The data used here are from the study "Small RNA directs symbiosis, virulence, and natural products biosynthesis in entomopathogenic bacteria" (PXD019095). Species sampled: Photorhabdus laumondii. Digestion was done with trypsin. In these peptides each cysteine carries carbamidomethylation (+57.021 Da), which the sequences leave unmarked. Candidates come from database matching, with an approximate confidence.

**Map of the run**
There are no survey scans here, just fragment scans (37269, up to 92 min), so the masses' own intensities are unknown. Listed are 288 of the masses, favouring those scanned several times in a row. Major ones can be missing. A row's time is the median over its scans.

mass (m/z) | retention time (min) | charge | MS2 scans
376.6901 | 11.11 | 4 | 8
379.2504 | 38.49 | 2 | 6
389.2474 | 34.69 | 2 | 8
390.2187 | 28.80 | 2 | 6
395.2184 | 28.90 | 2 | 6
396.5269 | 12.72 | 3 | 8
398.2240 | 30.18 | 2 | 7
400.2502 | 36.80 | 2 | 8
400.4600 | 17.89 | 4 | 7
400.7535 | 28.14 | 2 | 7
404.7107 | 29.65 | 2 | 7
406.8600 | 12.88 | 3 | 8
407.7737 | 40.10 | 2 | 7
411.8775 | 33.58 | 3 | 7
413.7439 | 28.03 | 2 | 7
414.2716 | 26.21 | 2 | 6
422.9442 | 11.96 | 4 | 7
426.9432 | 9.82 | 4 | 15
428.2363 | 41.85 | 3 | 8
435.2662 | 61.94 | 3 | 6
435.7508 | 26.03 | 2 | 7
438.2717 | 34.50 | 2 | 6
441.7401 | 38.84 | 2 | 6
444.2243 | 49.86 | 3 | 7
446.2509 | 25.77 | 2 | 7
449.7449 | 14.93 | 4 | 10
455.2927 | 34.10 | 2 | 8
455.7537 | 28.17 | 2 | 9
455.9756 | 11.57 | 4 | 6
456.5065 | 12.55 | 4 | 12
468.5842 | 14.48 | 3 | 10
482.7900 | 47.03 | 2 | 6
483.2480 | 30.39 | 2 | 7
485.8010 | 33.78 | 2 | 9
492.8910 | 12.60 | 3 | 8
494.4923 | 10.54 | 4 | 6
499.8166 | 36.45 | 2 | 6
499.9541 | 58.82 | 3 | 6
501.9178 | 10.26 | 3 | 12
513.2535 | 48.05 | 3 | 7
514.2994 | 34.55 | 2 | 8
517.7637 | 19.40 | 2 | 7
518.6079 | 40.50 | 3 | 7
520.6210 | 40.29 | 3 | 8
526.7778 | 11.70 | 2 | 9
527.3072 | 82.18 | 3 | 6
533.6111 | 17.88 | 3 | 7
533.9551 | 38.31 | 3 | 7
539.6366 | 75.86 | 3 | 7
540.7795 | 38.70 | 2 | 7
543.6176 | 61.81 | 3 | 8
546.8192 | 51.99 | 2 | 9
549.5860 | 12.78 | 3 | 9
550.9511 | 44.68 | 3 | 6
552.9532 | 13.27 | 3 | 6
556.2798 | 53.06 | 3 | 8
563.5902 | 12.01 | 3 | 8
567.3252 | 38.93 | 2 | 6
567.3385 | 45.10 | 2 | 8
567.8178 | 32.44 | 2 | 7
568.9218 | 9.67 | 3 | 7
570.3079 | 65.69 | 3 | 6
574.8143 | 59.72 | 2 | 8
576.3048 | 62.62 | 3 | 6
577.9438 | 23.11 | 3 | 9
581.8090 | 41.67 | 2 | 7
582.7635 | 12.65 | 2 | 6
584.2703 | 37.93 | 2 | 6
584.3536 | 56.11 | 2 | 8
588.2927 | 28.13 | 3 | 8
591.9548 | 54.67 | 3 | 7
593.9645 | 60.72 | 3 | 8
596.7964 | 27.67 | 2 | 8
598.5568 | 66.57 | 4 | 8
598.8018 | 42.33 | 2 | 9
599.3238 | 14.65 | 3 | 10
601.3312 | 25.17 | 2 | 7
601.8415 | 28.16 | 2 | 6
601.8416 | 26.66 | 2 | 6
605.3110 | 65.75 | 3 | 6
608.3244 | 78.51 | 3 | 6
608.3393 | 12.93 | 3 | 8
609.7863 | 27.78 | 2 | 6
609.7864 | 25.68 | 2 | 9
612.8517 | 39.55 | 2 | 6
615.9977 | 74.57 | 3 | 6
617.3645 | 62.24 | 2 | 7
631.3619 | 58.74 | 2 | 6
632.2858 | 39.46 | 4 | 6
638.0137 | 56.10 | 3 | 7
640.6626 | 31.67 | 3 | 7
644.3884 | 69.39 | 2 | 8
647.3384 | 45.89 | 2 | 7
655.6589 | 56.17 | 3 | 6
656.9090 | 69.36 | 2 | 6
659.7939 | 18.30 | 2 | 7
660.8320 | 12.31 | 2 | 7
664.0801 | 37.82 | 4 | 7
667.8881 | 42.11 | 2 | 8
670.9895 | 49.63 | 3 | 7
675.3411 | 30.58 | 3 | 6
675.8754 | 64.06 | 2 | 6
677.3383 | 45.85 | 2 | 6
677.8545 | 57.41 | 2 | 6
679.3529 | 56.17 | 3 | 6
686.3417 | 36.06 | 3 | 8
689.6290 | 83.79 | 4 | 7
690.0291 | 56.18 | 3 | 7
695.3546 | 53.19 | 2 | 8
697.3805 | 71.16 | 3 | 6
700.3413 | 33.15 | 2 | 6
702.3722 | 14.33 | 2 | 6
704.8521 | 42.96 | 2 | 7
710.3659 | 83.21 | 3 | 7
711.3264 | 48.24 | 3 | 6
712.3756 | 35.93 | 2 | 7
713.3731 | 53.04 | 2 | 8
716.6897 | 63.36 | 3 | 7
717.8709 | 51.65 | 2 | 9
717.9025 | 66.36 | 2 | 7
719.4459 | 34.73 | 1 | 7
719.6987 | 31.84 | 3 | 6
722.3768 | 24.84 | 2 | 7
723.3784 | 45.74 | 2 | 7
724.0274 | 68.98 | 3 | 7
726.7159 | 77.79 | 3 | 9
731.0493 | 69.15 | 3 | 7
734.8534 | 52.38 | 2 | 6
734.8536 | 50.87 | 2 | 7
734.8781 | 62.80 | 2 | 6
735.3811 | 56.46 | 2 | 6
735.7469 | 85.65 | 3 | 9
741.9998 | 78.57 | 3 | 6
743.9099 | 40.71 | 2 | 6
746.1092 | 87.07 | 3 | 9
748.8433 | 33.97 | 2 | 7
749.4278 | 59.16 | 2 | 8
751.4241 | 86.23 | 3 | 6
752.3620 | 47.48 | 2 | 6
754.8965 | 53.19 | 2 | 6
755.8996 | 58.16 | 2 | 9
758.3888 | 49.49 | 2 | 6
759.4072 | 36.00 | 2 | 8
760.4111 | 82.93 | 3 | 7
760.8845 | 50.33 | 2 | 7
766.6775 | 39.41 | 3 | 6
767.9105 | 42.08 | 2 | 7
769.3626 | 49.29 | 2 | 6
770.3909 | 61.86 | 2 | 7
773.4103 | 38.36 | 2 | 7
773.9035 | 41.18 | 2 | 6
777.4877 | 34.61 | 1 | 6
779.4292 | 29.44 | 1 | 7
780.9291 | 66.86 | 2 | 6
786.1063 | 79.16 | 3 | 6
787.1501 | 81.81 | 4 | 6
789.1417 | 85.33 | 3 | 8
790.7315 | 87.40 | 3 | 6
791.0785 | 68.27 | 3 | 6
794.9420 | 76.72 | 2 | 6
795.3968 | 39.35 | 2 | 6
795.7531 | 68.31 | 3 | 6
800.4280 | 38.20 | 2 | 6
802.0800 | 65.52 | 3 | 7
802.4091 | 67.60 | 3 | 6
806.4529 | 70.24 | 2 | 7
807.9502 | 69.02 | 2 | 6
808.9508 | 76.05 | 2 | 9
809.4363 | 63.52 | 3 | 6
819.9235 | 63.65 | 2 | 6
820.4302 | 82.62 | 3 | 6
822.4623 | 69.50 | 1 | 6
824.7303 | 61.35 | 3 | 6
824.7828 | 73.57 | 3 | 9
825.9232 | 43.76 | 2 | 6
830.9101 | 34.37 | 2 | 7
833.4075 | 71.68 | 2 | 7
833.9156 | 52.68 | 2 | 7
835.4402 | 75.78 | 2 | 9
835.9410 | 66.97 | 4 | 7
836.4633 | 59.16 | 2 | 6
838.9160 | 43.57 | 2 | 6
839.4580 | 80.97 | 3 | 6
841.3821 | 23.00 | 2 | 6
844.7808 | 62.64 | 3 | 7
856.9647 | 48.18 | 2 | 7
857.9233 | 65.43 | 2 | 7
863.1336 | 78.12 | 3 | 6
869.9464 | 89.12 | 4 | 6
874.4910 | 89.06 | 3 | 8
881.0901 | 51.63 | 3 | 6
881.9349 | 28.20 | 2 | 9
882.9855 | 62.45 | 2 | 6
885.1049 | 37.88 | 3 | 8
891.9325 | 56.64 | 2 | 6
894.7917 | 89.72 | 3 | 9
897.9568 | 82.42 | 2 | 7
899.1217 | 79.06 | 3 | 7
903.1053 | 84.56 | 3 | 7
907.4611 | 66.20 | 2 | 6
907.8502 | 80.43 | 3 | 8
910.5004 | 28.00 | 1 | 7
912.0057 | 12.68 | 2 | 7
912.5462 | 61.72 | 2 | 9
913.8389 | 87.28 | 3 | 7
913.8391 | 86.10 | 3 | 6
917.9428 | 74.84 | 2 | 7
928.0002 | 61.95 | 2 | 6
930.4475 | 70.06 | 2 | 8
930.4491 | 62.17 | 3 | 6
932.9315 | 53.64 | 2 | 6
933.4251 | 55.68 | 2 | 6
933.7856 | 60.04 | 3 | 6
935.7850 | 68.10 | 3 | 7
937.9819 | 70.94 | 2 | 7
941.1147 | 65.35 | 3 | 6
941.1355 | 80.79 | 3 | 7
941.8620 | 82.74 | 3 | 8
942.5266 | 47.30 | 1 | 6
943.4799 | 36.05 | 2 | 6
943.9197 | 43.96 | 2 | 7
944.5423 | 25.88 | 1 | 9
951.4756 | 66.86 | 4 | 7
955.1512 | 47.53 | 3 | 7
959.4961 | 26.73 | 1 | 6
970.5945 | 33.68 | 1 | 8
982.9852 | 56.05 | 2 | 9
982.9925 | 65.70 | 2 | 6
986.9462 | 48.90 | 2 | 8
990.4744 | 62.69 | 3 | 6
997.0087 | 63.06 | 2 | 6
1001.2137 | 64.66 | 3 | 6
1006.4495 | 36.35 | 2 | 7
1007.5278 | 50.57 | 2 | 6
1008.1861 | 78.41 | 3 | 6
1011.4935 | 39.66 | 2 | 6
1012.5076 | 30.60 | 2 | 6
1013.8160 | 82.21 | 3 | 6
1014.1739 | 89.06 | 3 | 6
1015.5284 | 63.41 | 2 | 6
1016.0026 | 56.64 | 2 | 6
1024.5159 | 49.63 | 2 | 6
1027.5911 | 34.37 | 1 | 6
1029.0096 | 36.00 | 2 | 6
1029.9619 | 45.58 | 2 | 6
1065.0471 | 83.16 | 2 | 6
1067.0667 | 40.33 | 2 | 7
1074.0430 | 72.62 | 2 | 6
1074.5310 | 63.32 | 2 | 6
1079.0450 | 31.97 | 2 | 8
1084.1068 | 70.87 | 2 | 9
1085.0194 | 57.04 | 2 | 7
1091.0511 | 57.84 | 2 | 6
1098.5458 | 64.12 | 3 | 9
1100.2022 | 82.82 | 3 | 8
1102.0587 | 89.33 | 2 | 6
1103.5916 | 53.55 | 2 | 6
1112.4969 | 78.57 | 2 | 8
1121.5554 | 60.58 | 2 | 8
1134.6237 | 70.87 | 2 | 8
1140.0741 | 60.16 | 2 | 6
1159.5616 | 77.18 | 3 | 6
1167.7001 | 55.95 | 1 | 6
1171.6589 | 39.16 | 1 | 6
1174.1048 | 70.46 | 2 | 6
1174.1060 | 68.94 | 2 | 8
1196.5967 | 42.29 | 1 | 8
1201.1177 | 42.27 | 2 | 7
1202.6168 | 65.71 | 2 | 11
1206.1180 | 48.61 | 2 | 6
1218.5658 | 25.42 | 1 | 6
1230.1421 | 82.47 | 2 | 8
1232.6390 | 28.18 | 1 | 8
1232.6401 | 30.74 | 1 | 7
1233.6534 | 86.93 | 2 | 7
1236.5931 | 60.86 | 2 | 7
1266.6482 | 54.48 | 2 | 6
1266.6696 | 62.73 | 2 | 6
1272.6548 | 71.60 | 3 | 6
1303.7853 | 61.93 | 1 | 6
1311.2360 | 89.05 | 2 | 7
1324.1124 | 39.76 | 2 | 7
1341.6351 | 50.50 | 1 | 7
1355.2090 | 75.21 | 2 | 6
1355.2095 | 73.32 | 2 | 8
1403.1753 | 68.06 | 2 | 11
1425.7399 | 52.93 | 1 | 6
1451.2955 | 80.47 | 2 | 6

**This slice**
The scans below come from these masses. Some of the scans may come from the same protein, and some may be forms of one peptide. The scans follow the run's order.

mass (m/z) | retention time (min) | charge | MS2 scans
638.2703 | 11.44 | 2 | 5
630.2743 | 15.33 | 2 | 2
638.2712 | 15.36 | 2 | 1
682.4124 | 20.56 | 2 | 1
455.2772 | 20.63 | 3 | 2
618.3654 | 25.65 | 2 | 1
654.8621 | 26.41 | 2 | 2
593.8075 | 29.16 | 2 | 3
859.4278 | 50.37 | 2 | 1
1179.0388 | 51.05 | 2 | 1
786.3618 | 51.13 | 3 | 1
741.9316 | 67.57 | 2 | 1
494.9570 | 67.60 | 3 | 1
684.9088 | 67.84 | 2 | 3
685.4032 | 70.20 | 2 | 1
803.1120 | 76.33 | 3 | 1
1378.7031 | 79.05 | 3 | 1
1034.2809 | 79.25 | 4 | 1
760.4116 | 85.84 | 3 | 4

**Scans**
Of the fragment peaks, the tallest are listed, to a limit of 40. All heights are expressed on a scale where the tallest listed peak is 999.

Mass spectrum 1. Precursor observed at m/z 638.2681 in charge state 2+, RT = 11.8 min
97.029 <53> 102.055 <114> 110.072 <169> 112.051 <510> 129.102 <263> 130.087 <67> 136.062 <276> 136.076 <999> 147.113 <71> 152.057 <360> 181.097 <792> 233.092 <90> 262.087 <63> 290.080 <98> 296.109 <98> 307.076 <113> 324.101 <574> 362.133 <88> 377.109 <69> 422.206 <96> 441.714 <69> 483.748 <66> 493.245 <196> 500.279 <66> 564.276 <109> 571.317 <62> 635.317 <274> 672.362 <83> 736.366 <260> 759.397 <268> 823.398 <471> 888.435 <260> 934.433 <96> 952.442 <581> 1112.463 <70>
Assigned peaks:
147.113: y1 +K
422.206: y3 +M[Oxidation]Q
493.245: y4 +A
564.276: y5 +A
635.317: y6 +A
736.366: y7 +T
823.398: y8 +S
952.442: y9 +E
1112.463: y10 +C
324.101: b2 +YC
129.102: y1-H2O
130.087: y1-NH3
500.279: y5-CH4SO
571.317: y6-CH4SO
672.362: y7-CH4SO
759.397: y8-CH4SO
888.435: y9-CH4SO
934.433: y9-H2O
296.109: a2
262.087: int CE-CO
290.080: int CE
377.109: int CES
102.055: E immonium
136.076: Y immonium
Best hit: YCESTAAAM[Oxidation]QK 0.90

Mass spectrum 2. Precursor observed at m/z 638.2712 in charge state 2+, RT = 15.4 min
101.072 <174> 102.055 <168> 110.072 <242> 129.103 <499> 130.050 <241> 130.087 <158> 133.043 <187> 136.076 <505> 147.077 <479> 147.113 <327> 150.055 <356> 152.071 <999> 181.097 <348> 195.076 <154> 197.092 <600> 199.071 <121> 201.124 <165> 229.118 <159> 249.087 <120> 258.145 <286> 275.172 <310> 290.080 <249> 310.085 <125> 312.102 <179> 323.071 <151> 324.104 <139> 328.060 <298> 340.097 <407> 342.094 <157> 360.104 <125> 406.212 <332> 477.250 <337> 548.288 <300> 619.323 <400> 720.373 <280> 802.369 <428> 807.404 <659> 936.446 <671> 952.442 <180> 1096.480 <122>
Same precursor as scan 1, but 4 min later. Recurring here: scan 1's b2, y1 and y9.
Assigned peaks:
147.113: y1 +K
275.172: y2 +Q
952.442: y9
324.104: b2 +YC
129.103: y1-H2O
130.087: y1-NH3
258.145: y2-NH3
101.072: Q immonium
102.055: E immonium
133.043: C(cam) immonium
136.076: Y immonium
Best hit: YCESTAAAM[Oxidation]QK 0.90

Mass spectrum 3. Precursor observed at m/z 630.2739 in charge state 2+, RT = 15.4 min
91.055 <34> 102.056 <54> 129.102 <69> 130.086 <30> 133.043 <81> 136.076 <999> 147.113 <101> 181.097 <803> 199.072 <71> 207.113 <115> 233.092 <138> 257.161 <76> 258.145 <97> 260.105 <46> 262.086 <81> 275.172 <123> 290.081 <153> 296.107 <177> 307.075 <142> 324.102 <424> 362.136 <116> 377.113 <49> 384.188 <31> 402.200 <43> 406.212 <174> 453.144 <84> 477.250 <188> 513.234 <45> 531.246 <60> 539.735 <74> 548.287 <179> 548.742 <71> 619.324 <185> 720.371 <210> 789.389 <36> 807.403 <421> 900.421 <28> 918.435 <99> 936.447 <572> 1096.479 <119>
Compared with scan 1, the neutral mass is about 15.99 Da lighter. Shared peaks include that scan's b2 and y1. Shifted by that mass: scan 1's y3 to 406.212, y4 to 477.250, y5 to 548.287, y6 to 619.324, y7 to 720.371.
Assigned peaks:
147.113: y1 +K
275.172: y2 +Q
406.212: y3 +M
477.250: y4 +A
548.287: y5 +A
619.324: y6 +A
720.371: y7 +T
807.403: y8 +S
936.447: y9 +E
1096.479: y10 +C
548.742: y10^2+
324.102: b2 +YC
453.144: b3 +E
129.102: y1-H2O
130.086: y1-NH3
257.161: y2-H2O
258.145: y2-NH3
789.389: y8-H2O
918.435: y9-H2O
539.735: y10-H2O^2+
296.107: a2
260.105: int MQ
262.086: int CE-CO
290.081: int CE
377.113: int CES
102.056: E immonium
133.043: C(cam) immonium
136.076: Y immonium
Best hit: YCESTAAAMQK 0.99

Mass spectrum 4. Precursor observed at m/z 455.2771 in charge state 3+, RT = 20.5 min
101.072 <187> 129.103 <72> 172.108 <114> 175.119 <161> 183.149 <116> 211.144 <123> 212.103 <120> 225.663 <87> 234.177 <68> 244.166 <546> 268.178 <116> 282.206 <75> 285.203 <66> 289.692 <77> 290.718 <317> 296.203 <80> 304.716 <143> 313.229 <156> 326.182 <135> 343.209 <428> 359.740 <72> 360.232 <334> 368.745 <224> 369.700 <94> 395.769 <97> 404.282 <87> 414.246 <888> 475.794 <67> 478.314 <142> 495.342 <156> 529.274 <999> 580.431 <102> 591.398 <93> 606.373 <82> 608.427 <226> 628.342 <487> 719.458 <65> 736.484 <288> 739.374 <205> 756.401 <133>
Assigned peaks:
175.119: y1 +R
343.209: y3 +PA
172.108: y3^2+
414.246: y4 +A
529.274: y5 +D
628.342: y6 +V
756.401: y7 +Q
285.203: b2 +KR
495.342: b4 +PL
608.427: b5 +L
304.716: b5^2+
736.484: b6 +Q
368.745: b6^2+
475.794: b8^2+ +VD
326.182: y3-NH3
739.374: y7-NH3
369.700: y7-H2O^2+
268.178: b2-NH3
478.314: b4-NH3
591.398: b5-NH3
296.203: b5-NH3^2+
719.458: b6-NH3
359.740: b6-H2O^2+
360.232: b6-NH3^2+
580.431: a5
183.149: int PL-CO
211.144: int PL
101.072: Q immonium
Best hit: KRPLLQVDAPAR 0.99

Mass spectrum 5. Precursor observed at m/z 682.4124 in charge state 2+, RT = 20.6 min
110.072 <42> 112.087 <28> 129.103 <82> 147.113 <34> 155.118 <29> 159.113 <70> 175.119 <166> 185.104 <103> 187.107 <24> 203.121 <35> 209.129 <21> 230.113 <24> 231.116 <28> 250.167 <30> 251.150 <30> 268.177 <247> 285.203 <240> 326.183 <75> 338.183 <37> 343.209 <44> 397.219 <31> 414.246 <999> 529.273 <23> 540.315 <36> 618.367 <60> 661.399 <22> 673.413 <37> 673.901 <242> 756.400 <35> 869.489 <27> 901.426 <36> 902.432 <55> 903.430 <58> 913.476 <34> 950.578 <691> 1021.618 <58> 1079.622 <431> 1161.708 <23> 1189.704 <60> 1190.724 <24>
The same neutral mass as scan 4, in a different charge state and at about the same time. Recurring here: scan 4's b2, y1, y3, y4, y5 and y7.
Assigned peaks:
175.119: y1 +R
343.209: y3 +PA
414.246: y4 +A
529.273: y5 +D
756.400: y7 +QV
869.489: y8 +L
1079.622: y10 +PL
540.315: y10^2+
618.367: y11^2+ +R
285.203: b2 +KR
950.578: b8
1021.618: b9 +A
1189.704: b11 +PA
326.183: y3-NH3
397.219: y4-NH3
268.177: b2-NH3
1161.708: a11
673.413: precursor-H2O^2+
673.901: precursor-NH3^2+
112.087: R-NH3 immonium
1190.724: b11 13C
Best hit: KRPLLQVDAPAR 0.99

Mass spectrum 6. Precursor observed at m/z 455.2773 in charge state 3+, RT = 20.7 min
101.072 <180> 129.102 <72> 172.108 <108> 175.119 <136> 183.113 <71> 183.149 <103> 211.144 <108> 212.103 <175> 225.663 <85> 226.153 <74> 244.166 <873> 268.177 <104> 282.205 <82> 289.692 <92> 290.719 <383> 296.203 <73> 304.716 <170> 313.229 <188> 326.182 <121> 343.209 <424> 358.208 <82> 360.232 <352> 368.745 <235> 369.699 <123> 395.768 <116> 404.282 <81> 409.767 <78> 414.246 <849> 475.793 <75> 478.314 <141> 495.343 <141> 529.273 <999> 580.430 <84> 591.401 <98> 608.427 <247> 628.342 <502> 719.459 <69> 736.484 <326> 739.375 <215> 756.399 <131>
Same neutral mass as scan 5, at another charge and at about the same time. Shared peaks include that scan's y1, y3, y4, y5 and y7.
Assigned peaks:
175.119: y1 +R
343.209: y3 +PA
172.108: y3^2+
414.246: y4 +A
529.273: y5 +D
628.342: y6 +V
756.399: y7 +Q
495.343: b4
608.427: b5 +L
304.716: b5^2+
736.484: b6 +Q
368.745: b6^2+
475.793: b8^2+ +VD
326.182: y3-NH3
739.375: y7-NH3
369.699: y7-H2O^2+
268.177: b2-NH3
478.314: b4-NH3
591.401: b5-NH3
296.203: b5-NH3^2+
719.459: b6-NH3
360.232: b6-NH3^2+
409.767: b7-NH3^2+
580.430: a5
183.149: int PL-CO
211.144: int PL
101.072: Q immonium
Best hit: KRPLLQVDAPAR 0.99

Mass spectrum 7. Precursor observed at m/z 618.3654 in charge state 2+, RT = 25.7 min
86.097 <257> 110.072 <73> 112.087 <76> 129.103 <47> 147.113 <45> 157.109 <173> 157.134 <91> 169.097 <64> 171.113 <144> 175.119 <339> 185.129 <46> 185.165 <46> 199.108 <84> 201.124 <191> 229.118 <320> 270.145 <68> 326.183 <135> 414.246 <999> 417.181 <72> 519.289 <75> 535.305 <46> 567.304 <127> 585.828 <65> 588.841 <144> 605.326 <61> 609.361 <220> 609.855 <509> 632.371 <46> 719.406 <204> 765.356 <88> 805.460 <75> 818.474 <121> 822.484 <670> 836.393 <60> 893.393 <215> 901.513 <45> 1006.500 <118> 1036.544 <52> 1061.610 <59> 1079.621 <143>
Against scan 5, this peptide measures about 128.09 Da lighter. The peaks in common include that scan's y1, y4 and y10. Moved by the same mass: scan 5's b8 to 822.484 (b7 here), b11 to 1061.610 (b10 here).
Assigned peaks:
175.119: y1 +R
414.246: y4 +APA
1079.621: y10
822.484: b7
1061.610: b10 +APA
157.109: y1-H2O
326.183: y3-NH3
805.460: b7-NH3
609.361: precursor-H2O^2+
609.855: precursor-NH3^2+
169.097: int AP
86.097: L/I immonium
112.087: R-NH3 immonium
Best hit: RPLLQVDAPAR 0.90

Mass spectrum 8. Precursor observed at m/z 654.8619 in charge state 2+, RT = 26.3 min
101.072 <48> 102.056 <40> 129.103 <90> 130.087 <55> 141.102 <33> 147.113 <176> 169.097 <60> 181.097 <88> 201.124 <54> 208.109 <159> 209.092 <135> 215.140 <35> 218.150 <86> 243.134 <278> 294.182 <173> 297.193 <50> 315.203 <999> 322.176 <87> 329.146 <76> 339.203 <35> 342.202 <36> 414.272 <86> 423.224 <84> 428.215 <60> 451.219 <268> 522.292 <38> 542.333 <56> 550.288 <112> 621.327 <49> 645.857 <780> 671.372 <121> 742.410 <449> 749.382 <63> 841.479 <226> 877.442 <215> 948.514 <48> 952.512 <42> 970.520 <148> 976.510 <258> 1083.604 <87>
Assigned peaks:
147.113: y1 +K
218.150: y2 +A
315.203: y3 +P
414.272: y4 +V
542.333: y5 +Q
671.372: y6 +E
742.410: y7 +A
841.479: y8 +V
970.520: y9 +E
1083.604: y10 +I
339.203: b3 +QPI
129.103: y1-H2O
130.087: y1-NH3
201.124: y2-NH3
297.193: y3-H2O
952.512: y9-H2O
208.109: b2-H2O
209.092: b2-NH3
322.176: b3-NH3
451.219: b4-NH3
550.288: b5-NH3
621.327: b6-NH3
749.382: b7-H2O
877.442: b8-H2O
976.510: b9-H2O
101.072: a1
645.857: precursor-H2O^2+
141.102: int PA-CO
169.097: int PA
215.140: int IE-CO
243.134: int IE
329.146: int AEQ
342.202: int IEV
428.215: int VAEQ
102.056: E immonium
Best hit: QPIEVAEQVPAK 0.99

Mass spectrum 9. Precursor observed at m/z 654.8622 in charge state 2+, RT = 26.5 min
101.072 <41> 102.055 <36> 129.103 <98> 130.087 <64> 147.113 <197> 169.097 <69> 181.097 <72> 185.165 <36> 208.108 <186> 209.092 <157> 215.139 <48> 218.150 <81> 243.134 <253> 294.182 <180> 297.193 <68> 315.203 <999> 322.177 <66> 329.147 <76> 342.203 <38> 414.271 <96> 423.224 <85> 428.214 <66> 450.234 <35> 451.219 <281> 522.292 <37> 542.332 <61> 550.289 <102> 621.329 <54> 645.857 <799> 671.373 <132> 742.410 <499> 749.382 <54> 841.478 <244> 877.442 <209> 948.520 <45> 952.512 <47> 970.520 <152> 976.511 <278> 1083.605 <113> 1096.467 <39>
The same precursor as scan 8 and at about the same time. The peaks in common include scan 8's y3, y4, y5, y6, y7, y8, y9 and y10.
Assigned peaks:
147.113: y1 +K
218.150: y2 +A
315.203: y3 +P
414.271: y4 +V
542.332: y5 +Q
671.373: y6 +E
742.410: y7 +A
841.478: y8 +V
970.520: y9 +E
1083.605: y10 +I
129.103: y1-H2O
130.087: y1-NH3
297.193: y3-H2O
952.512: y9-H2O
208.108: b2-H2O
209.092: b2-NH3
322.177: b3-NH3
450.234: b4-H2O
451.219: b4-NH3
550.289: b5-NH3
621.329: b6-NH3
749.382: b7-H2O
877.442: b8-H2O
976.511: b9-H2O
101.072: a1
645.857: precursor-H2O^2+
169.097: int PA
215.139: int IE-CO
243.134: int IE
329.147: int AEQ
342.203: int IEV
428.214: int VAEQ
102.055: E immonium
Best hit: QPIEVAEQVPAK 0.99

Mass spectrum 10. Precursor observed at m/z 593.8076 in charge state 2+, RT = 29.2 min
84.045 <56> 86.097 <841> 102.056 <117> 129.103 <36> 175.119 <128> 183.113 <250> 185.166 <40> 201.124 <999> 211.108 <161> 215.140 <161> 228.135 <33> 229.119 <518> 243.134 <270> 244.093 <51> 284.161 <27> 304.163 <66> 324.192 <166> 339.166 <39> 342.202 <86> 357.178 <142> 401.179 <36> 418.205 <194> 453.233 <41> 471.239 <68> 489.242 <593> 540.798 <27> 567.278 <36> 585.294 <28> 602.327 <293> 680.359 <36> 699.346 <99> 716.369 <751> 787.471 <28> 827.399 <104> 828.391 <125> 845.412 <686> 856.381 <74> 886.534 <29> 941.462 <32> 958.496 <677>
Assigned peaks:
175.119: y1 +R
304.163: y2 +E
418.205: y3 +N
489.242: y4 +A
602.327: y5 +L
716.369: y6 +N
845.412: y7 +E
958.496: y8 +L
229.119: b2 +EV
342.202: b3 +L
585.294: b5 +EN
401.179: y3-NH3
699.346: y6-NH3
827.399: y7-H2O
828.391: y7-NH3
941.462: y8-NH3
211.108: b2-H2O
324.192: b3-H2O
453.233: b4-H2O
567.278: b5-H2O
680.359: b6-H2O
102.056: a1
201.124: a2
215.140: int LE-CO
228.135: int NL
243.134: int LE
244.093: int EN
339.166: int LEN-H2O
357.178: int LEN
84.045: E-H2O immonium
86.097: L/I immonium
Best hit: EVLENLANER 0.99

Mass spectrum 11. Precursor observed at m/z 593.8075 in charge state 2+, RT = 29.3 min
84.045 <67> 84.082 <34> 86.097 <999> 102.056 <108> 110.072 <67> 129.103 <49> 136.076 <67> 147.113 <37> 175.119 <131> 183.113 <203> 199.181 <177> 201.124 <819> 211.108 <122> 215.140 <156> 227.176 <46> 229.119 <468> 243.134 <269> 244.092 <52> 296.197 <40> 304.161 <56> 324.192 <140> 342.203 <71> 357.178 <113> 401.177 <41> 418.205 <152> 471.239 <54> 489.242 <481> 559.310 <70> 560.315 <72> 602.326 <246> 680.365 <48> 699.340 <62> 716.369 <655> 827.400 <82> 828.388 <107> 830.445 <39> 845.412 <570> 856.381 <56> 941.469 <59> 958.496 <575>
The same precursor as scan 10 and at about the same time. Recurring here: that scan's y1, y2, y3, y4, y5, y6, y7 and y8.
Assigned peaks:
175.119: y1 +R
304.161: y2 +E
418.205: y3 +N
489.242: y4 +A
602.326: y5 +L
716.369: y6 +N
845.412: y7 +E
958.496: y8 +L
229.119: b2 +EV
342.203: b3 +L
401.177: y3-NH3
471.239: y4-H2O
699.340: y6-NH3
827.400: y7-H2O
828.388: y7-NH3
941.469: y8-NH3
211.108: b2-H2O
324.192: b3-H2O
680.365: b6-H2O
102.056: a1
201.124: a2
215.140: int LE-CO
243.134: int LE
244.092: int EN
357.178: int LEN
84.045: E-H2O immonium
86.097: L/I immonium
Best hit: EVLENLANER 0.99

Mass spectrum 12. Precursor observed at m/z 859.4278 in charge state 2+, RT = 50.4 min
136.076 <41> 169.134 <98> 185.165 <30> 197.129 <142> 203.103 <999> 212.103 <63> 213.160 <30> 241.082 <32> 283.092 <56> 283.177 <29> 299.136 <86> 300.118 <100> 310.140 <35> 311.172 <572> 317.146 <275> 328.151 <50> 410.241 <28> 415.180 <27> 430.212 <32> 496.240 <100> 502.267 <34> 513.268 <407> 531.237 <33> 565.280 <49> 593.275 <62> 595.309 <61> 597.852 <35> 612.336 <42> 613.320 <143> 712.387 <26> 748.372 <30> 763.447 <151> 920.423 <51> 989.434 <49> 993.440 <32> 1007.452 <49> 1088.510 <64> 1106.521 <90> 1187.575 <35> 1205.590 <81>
Assigned peaks:
203.103: y2 +PS
317.146: y3 +N
513.268: y5 +PV
612.336: y6 +V
213.160: b2 +VL
430.212: b4 +GC
593.275: b5 +Y
920.423: b8 +PTE
1007.452: b9 +S
1106.521: b10 +V
1205.590: b11 +V
299.136: y3-H2O
300.118: y3-NH3
496.240: y5-NH3
595.309: y6-NH3
989.434: b9-H2O
1088.510: b10-H2O
1187.575: b11-H2O
185.165: a2
565.280: a5
169.134: int VP-CO
197.129: int VP
212.103: int NP
310.140: int PTE-H2O
311.172: int PVN
328.151: int PTE
410.241: int VPVN
415.180: int PTES
613.320: int PTESVV
136.076: Y immonium
Best hit: VLGCYPTESVVPVNPS 0.99

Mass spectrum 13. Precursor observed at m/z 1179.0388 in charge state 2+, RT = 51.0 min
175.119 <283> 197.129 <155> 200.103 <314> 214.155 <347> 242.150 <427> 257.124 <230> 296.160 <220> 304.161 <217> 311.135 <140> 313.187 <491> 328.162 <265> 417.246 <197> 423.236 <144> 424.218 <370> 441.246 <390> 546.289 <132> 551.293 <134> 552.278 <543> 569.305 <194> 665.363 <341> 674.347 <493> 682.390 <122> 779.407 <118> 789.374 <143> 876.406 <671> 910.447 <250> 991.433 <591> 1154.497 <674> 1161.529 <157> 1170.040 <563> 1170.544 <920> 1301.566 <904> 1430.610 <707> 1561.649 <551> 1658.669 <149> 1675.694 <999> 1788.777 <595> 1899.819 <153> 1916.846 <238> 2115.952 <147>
Assigned peaks:
175.119: y1 +R
304.161: y2 +E
417.246: y3 +I
546.289: y4 +E
674.347: y5 +Q
789.374: y6 +D
876.406: y7 +S
991.433: y8 +D
1154.497: y9 +Y
1301.566: y10 +F
1430.610: y11 +E
1561.649: y12 +M
1675.694: y13 +N
1788.777: y14 +L
1916.846: y15 +Q
242.150: b2 +QL
313.187: b3 +A
441.246: b4 +Q
569.305: b5 +Q
682.390: b6 +L
1658.669: y13-NH3
1899.819: y15-NH3
296.160: b3-NH3
423.236: b4-H2O
424.218: b4-NH3
551.293: b5-H2O
552.278: b5-NH3
665.363: b6-NH3
779.407: b7-NH3
910.447: b8-NH3
214.155: a2
1170.040: precursor-H2O^2+
200.103: int AQ
257.124: int QQ
311.135: int FY
328.162: int AQQ
1170.544: precursor-H2O^2+ 13C
Best hit: QLAQQLNMEFYDSDQEIER 0.99

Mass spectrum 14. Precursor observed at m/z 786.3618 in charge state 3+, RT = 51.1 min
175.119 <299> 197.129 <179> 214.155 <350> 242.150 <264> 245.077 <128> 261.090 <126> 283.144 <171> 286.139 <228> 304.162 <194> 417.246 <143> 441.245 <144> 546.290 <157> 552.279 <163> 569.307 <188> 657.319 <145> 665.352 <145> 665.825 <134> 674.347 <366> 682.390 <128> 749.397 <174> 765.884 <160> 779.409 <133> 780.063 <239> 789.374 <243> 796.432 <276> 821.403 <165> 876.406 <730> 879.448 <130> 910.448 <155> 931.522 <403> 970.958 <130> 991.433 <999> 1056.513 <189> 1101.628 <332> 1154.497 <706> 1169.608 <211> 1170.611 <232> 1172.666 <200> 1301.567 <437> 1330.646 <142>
Same neutral mass as scan 13, in a different charge state and at about the same time. Recurring here: scan 13's y3, y4, y5, y6, y7, y8, y9 and y10.
Assigned peaks:
175.119: y1 +R
304.162: y2 +E
417.246: y3 +I
546.290: y4 +E
674.347: y5 +Q
789.374: y6 +D
876.406: y7 +S
991.433: y8 +D
1154.497: y9 +Y
1301.567: y10 +F
242.150: b2 +QL
441.245: b4 +AQ
569.307: b5 +Q
682.390: b6 +L
796.432: b7 +N
1056.513: b9 +ME
657.319: y5-NH3
552.279: b5-NH3
779.409: b7-NH3
910.448: b8-NH3
214.155: a2
261.090: int ME
Best hit: QLAQQLNMEFYDSDQEIER 0.99

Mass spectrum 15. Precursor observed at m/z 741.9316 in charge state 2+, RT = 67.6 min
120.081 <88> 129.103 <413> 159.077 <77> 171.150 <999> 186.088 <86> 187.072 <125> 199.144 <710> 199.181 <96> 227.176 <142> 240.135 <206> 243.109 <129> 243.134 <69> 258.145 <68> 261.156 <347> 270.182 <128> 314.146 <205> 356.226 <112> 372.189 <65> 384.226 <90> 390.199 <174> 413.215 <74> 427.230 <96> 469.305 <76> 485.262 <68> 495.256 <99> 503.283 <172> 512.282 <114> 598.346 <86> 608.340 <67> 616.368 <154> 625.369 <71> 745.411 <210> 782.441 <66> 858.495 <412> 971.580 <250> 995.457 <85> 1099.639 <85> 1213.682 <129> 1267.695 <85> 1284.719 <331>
Assigned peaks:
261.156: y2 +KN
390.199: y3 +E
503.283: y4 +L
616.368: y5 +L
745.411: y6 +E
858.495: y7 +I
971.580: y8 +I
1099.639: y9 +Q
1213.682: y10 +N
1284.719: y11 +A
199.144: b2 +VV
270.182: b3 +A
384.226: b4 +N
512.282: b5 +Q
625.369: b6 +I
372.189: y3-H2O
1267.695: y11-NH3
495.256: b5-NH3
608.340: b6-NH3
171.150: a2
356.226: a4
186.088: int AN
199.181: int II-CO
227.176: int II
240.135: int EK-H2O
243.109: int NQ
243.134: int IE
258.145: int EK
314.146: int ANQ
413.215: int VANQ
427.230: int ANQI
469.305: int IIEL
485.262: int ELLE
Best hit: VVANQIIELLEKN 0.99

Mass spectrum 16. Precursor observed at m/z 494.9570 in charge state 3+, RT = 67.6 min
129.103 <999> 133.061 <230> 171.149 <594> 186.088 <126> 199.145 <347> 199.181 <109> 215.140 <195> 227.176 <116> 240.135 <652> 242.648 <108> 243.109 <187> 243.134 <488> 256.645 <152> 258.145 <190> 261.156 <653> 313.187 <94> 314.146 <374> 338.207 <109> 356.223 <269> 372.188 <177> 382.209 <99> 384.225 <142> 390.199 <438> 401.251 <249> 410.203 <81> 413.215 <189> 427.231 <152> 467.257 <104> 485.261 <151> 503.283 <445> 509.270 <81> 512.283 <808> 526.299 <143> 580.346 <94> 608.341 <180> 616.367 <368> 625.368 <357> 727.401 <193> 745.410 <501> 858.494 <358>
The same neutral mass as scan 15, at another charge and at about the same time. Recurring here: that scan's b5, b6, y2, y3, y4, y5, y6 and y7.
Assigned peaks:
133.061: y1 +N
261.156: y2 +K
390.199: y3 +E
503.283: y4 +L
616.367: y5 +L
745.410: y6 +E
858.494: y7 +I
199.145: b2 +VV
384.225: b4 +AN
512.283: b5 +Q
625.368: b6 +I
372.188: y3-H2O
727.401: y6-H2O
608.341: b6-NH3
171.149: a2
186.088: int AN
199.181: int II-CO
215.140: int IE-CO
227.176: int II
240.135: int EK-H2O
243.109: int NQ
243.134: int IE
258.145: int EK
314.146: int ANQ
338.207: int IIE-H2O
356.223: int IIE
413.215: int VANQ
427.231: int ANQI
485.261: int ELLE
Best hit: VVANQIIELLEKN 0.99

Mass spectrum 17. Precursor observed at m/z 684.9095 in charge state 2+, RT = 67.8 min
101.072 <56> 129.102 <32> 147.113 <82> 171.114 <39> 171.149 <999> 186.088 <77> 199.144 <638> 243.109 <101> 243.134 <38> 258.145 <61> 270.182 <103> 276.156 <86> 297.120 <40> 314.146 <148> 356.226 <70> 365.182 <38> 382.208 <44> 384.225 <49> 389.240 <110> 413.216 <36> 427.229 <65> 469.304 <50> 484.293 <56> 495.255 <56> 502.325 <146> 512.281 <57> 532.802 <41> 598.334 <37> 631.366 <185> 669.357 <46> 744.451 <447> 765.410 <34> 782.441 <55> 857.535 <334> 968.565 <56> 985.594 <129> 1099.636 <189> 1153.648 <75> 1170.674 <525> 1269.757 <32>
Compared with scan 15, the neutral mass is about 114.04 Da lighter. Shared peaks include scan 15's b2, b3, b4 and b5. Shifted by that mass: scan 15's y2 to 147.113 (y1 here), y3 to 276.156 (y2 here), y4 to 389.240 (y3 here), y5 to 502.325 (y4 here), y6 to 631.366 (y5 here).
Assigned peaks:
147.113: y1 +K
276.156: y2 +E
389.240: y3 +L
502.325: y4 +L
631.366: y5 +E
744.451: y6 +I
857.535: y7 +I
985.594: y8 +Q
1099.636: y9 +N
1170.674: y10 +A
199.144: b2 +VV
270.182: b3 +A
384.225: b4 +N
512.281: b5 +Q
129.102: y1-H2O
258.145: y2-H2O
968.565: y8-NH3
484.293: y8-H2O^2+
1153.648: y10-NH3
495.255: b5-NH3
171.149: a2
356.226: a4
171.114: int VA
186.088: int AN
243.109: int NQ
243.134: int IE
314.146: int ANQ
413.216: int VANQ
427.229: int ANQI
469.304: int IIEL
101.072: Q immonium
Best hit: VVANQIIELLEK 0.99

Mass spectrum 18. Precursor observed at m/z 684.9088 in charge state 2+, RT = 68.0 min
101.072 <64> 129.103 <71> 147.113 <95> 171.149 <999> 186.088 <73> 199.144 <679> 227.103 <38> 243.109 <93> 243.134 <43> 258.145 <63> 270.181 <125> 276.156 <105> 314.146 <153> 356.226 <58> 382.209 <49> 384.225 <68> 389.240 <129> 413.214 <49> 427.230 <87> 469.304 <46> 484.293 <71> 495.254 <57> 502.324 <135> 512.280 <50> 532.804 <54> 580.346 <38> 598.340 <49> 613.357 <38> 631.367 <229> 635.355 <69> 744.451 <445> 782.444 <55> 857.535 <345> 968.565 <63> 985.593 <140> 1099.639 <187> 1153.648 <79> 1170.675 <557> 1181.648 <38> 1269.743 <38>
Same precursor as scan 17 and at about the same time. The peaks in common include scan 17's y3, y4, y5, y6, y7, y8, y9 and y10.
Assigned peaks:
147.113: y1 +K
276.156: y2 +E
389.240: y3 +L
502.324: y4 +L
631.367: y5 +E
744.451: y6 +I
857.535: y7 +I
985.593: y8 +Q
1099.639: y9 +N
1170.675: y10 +A
1269.743: y11 +V
199.144: b2 +VV
270.181: b3 +A
384.225: b4 +N
512.280: b5 +Q
129.103: y1-H2O
258.145: y2-H2O
613.357: y5-H2O
968.565: y8-NH3
484.293: y8-H2O^2+
1153.648: y10-NH3
495.254: b5-NH3
171.149: a2
356.226: a4
186.088: int AN
243.109: int NQ
243.134: int IE
314.146: int ANQ
413.214: int VANQ
427.230: int ANQI
469.304: int IIEL
101.072: Q immonium
Best hit: VVANQIIELLEK 0.99

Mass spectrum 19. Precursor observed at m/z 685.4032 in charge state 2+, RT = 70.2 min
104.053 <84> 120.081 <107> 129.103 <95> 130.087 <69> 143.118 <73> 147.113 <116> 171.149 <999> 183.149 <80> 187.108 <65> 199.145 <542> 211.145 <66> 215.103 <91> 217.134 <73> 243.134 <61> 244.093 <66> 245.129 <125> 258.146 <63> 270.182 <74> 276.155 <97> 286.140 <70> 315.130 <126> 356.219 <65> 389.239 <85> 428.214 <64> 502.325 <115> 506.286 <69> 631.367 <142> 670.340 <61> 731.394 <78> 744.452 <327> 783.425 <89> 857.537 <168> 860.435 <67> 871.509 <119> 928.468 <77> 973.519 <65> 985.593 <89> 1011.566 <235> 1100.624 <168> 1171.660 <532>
Relative to scan 17, the neutral mass is about 0.99 Da heavier. Recurring here: that scan's y1, y2, y3, y4, y5, y6, y7 and y8. Moved by the same mass: scan 17's y9 to 1100.624, y10 to 1171.660.
Assigned peaks:
147.113: y1 +K
276.155: y2 +E
389.239: y3 +L
502.325: y4 +L
631.367: y5 +E
744.452: y6 +I
857.537: y7 +I
985.593: y8 +Q
1100.624: y9 +N[Deamidated]
1171.660: y10 +A
199.145: b2 +VV
270.182: b3 +A
129.103: y1-H2O
130.087: y1-NH3
258.146: y2-H2O
171.149: a2
243.134: int IE
244.093: int N[Deamidated]Q
286.140: int VAN[Deamidated]
315.130: int AN[Deamidated]Q
356.219: int IIE
428.214: int AN[Deamidated]QI
Best hit: VVAN[Deamidated]QIIELLEK 0.98

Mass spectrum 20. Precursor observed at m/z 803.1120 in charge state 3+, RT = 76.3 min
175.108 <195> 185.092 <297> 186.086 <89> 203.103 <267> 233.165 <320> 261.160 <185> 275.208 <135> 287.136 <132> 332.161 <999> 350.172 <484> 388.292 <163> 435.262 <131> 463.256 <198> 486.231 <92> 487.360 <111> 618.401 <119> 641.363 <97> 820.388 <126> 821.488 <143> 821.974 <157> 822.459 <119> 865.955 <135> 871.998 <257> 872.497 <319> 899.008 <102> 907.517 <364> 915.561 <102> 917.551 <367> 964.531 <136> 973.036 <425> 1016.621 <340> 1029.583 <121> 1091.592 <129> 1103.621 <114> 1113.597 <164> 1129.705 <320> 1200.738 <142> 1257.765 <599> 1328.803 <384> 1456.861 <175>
Assigned peaks:
275.208: y2 +KK
388.292: y3 +L
487.360: y4 +V
618.401: y5 +M
917.551: y8 +DAL
1016.621: y9 +V
1129.705: y10 +L
1200.738: y11 +A
1257.765: y12 +G
1328.803: y13 +A
1456.861: y14 +Q
871.998: y17^2+ +TGQ
907.517: y18^2+ +A
973.036: y19^2+ +M
1029.583: y20^2+ +I
203.103: b2 +TT
350.172: b3 +F
463.256: b4 +I
899.008: y18-NH3^2+
964.531: y19-NH3^2+
185.092: b2-H2O
332.161: b3-H2O
175.108: a2
435.262: a4
186.086: int GQ
233.165: int FI-CO
261.160: int FI
287.136: int TGQ
872.497: y17^2+ 13C
Best hit: TTFIMATGQQAGALVDALMVLKK 0.99

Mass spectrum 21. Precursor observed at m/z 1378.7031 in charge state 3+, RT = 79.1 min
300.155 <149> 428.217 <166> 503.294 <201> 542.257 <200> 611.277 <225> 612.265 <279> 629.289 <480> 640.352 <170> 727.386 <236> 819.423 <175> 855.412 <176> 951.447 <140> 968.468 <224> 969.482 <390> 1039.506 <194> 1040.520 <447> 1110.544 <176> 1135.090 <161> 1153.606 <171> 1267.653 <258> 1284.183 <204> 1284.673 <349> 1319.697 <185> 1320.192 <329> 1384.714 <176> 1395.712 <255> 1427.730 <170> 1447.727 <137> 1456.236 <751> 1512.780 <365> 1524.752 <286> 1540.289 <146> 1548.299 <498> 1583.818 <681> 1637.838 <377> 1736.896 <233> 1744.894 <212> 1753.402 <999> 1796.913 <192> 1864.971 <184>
Assigned peaks:
503.294: y4
640.352: y5 +H
727.386: y6 +S
969.482: y8 +NQ
1040.520: y9 +A
1153.606: y10 +L
1267.653: y11 +N
1395.712: y12 +Q
1524.752: y13 +E
1637.838: y14 +L
819.423: y14^2+
1736.896: y15 +V
1864.971: y16 +Q
1135.090: y19^2+ +YQL
1284.183: y23^2+
1319.697: y24^2+ +A
1427.730: y26^2+ +SE
1456.236: y27^2+ +G
1512.780: y28^2+ +L
1548.299: y29^2+ +A
1583.818: y30^2+ +A
1753.402: y33^2+ +PEI
1796.913: y34^2+ +S
300.155: b3 +VAE
428.217: b4 +Q
542.257: b5 +N
629.289: b6 +S
968.468: b9 +PEI
1039.506: b10 +A
1110.544: b11 +A
1447.727: y27-NH3^2+
1744.894: y33-NH3^2+
611.277: b6-H2O
612.265: b6-NH3
951.447: b9-NH3
1284.673: y23^2+ 13C
1320.192: y24^2+ 13C
Best hit: VAEQNSPEIAALGSEAGGALYQLQVLEQNLANQSHNITR 0.99

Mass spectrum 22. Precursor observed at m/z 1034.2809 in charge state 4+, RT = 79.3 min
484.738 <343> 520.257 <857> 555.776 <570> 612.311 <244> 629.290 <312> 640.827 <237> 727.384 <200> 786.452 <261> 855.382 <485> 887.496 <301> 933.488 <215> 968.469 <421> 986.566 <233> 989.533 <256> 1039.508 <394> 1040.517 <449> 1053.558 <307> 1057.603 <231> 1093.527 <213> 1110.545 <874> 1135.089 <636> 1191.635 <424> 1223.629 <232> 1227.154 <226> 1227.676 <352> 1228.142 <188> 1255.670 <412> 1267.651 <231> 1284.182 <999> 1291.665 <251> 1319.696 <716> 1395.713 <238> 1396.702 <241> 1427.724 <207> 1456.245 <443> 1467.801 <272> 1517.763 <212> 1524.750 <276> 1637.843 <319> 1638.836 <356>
Same neutral mass as scan 21, in a different charge state and at about the same time. Shared peaks include that scan's y12, y13, y14, y19^2+, y23^2+, y24^2+, y26^2+ and y27^2+.
Assigned peaks:
727.384: y6
1040.517: y9 +ANQ
1267.651: y11 +NL
1395.713: y12 +Q
1524.750: y13 +E
1637.843: y14 +L
989.533: y17^2+ +LQV
1053.558: y18^2+ +Q
1135.089: y19^2+ +Y
1191.635: y20^2+ +L
1227.154: y21^2+ +A
1255.670: y22^2+ +G
1284.182: y23^2+ +G
1319.696: y24^2+ +A
1427.724: y26^2+ +SE
1456.245: y27^2+ +G
629.290: b6
855.382: b8 +PE
968.469: b9 +I
1039.508: b10 +A
1110.545: b11 +A
1223.629: b12 +L
1093.527: b11-NH3
1227.676: y21^2+ 13C
1396.702: y12 13C
1638.836: y14 13C
Best hit: VAEQNSPEIAALGSEAGGALYQLQVLEQNLANQSHNITR 0.99

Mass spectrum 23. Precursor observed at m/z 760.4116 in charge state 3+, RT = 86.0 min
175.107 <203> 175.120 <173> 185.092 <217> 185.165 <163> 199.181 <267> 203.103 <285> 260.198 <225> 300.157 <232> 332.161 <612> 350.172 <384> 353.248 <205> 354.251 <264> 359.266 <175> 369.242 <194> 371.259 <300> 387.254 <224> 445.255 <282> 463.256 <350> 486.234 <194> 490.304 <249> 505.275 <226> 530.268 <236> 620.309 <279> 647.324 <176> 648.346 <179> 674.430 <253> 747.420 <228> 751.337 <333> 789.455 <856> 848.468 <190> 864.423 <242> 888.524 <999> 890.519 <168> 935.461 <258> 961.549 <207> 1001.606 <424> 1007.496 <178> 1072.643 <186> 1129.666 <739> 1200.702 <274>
Relative to scan 20, the neutral mass is about 128.10 Da lighter. The peaks in common include that scan's b2, b3 and b4. Shifted by that mass: that scan's y3 to 260.198 (y2 here), y4 to 359.266 (y3 here), y5 to 490.304 (y4 here), y8 to 789.455 (y7 here), y9 to 888.524 (y8 here).
Assigned peaks:
260.198: y2 +LK
359.266: y3 +V
490.304: y4 +M
674.430: y6 +AL
789.455: y7 +D
888.524: y8 +V
1001.606: y9 +L
1072.643: y10 +A
1129.666: y11 +G
1200.702: y12 +A
203.103: b2 +TT
350.172: b3 +F
463.256: b4 +I
185.092: b2-H2O
332.161: b3-H2O
647.324: b6-H2O
175.107: a2
300.157: int DAL
Best hit: TTFIMATGQQAGALVDALMVLK 0.99

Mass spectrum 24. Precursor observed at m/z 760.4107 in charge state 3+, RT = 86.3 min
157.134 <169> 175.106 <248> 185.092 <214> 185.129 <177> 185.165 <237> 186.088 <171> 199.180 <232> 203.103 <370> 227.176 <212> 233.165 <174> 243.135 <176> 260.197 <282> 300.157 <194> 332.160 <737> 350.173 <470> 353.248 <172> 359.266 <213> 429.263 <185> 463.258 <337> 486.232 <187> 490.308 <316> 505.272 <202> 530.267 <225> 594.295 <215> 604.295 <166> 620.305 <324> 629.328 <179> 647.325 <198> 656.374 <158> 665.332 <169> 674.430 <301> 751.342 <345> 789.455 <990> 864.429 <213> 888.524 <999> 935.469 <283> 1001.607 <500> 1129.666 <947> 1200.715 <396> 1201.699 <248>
Same precursor as scan 23 and at about the same time. The peaks in common include scan 23's y3, y4, y6, y7, y8, y9, y11 and y12.
Assigned peaks:
260.197: y2 +LK
359.266: y3 +V
490.308: y4 +M
674.430: y6 +AL
789.455: y7 +D
888.524: y8 +V
1001.607: y9 +L
1129.666: y11 +GA
1200.715: y12 +A
203.103: b2 +TT
350.173: b3 +F
463.258: b4 +I
594.295: b5 +M
665.332: b6 +A
656.374: y13-NH3^2+
185.092: b2-H2O
332.160: b3-H2O
647.325: b6-H2O
175.106: a2
157.134: int AL-CO
185.129: int AL
186.088: int GQ
300.157: int DAL
1201.699: y12 13C
Best hit: TTFIMATGQQAGALVDALMVLK 0.99

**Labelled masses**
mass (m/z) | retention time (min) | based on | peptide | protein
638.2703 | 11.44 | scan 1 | YCESTAAAM[Oxidation]QK | pheA
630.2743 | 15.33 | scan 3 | YCESTAAAMQK | pheA
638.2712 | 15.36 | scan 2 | YCESTAAAM[Oxidation]QK | pheA
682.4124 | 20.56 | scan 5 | KRPLLQVDAPAR | aroK
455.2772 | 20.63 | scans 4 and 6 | KRPLLQVDAPAR | aroK
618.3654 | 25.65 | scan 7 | RPLLQVDAPAR | aroK
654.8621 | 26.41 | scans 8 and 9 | QPIEVAEQVPAK | pheA
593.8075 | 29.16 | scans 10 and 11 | EVLENLANER | aroK
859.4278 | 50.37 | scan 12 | VLGCYPTESVVPVNPS | pheA
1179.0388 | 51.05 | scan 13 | QLAQQLNMEFYDSDQEIER | aroK
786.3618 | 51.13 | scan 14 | QLAQQLNMEFYDSDQEIER | aroK
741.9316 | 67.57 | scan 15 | VVANQIIELLEKN | aroK
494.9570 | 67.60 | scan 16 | VVANQIIELLEKN | aroK
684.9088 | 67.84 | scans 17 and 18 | VVANQIIELLEK | aroK
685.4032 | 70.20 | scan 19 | VVAN[Deamidated]QIIELLEK | aroK
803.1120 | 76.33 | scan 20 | TTFIMATGQQAGALVDALMVLKK | pheA
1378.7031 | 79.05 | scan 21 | VAEQNSPEIAALGSEAGGALYQLQVLEQNLANQSHNITR | pheA
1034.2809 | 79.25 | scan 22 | VAEQNSPEIAALGSEAGGALYQLQVLEQNLANQSHNITR | pheA
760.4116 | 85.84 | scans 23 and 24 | TTFIMATGQQAGALVDALMVLK | pheA

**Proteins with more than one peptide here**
- Scans 1, 2, 3, 8, 9, 12, 20, 21, 22, 23 and 24: 6 peptides of Bifunctional chorismate mutase/prephenate dehydratase (pheA, A0A6L9JQ60). These scans cover residues 229-278, 285-319 and 370-385 of its 385 residues.
- Scans 4, 5, 6, 7, 10, 11, 13, 14, 15, 16, 17, 18 and 19: 6 peptides of Shikimate kinase 1 (aroK, Q7NA55). These scans cover residues 23-41, 119-140 and 161-173 of its 173 residues.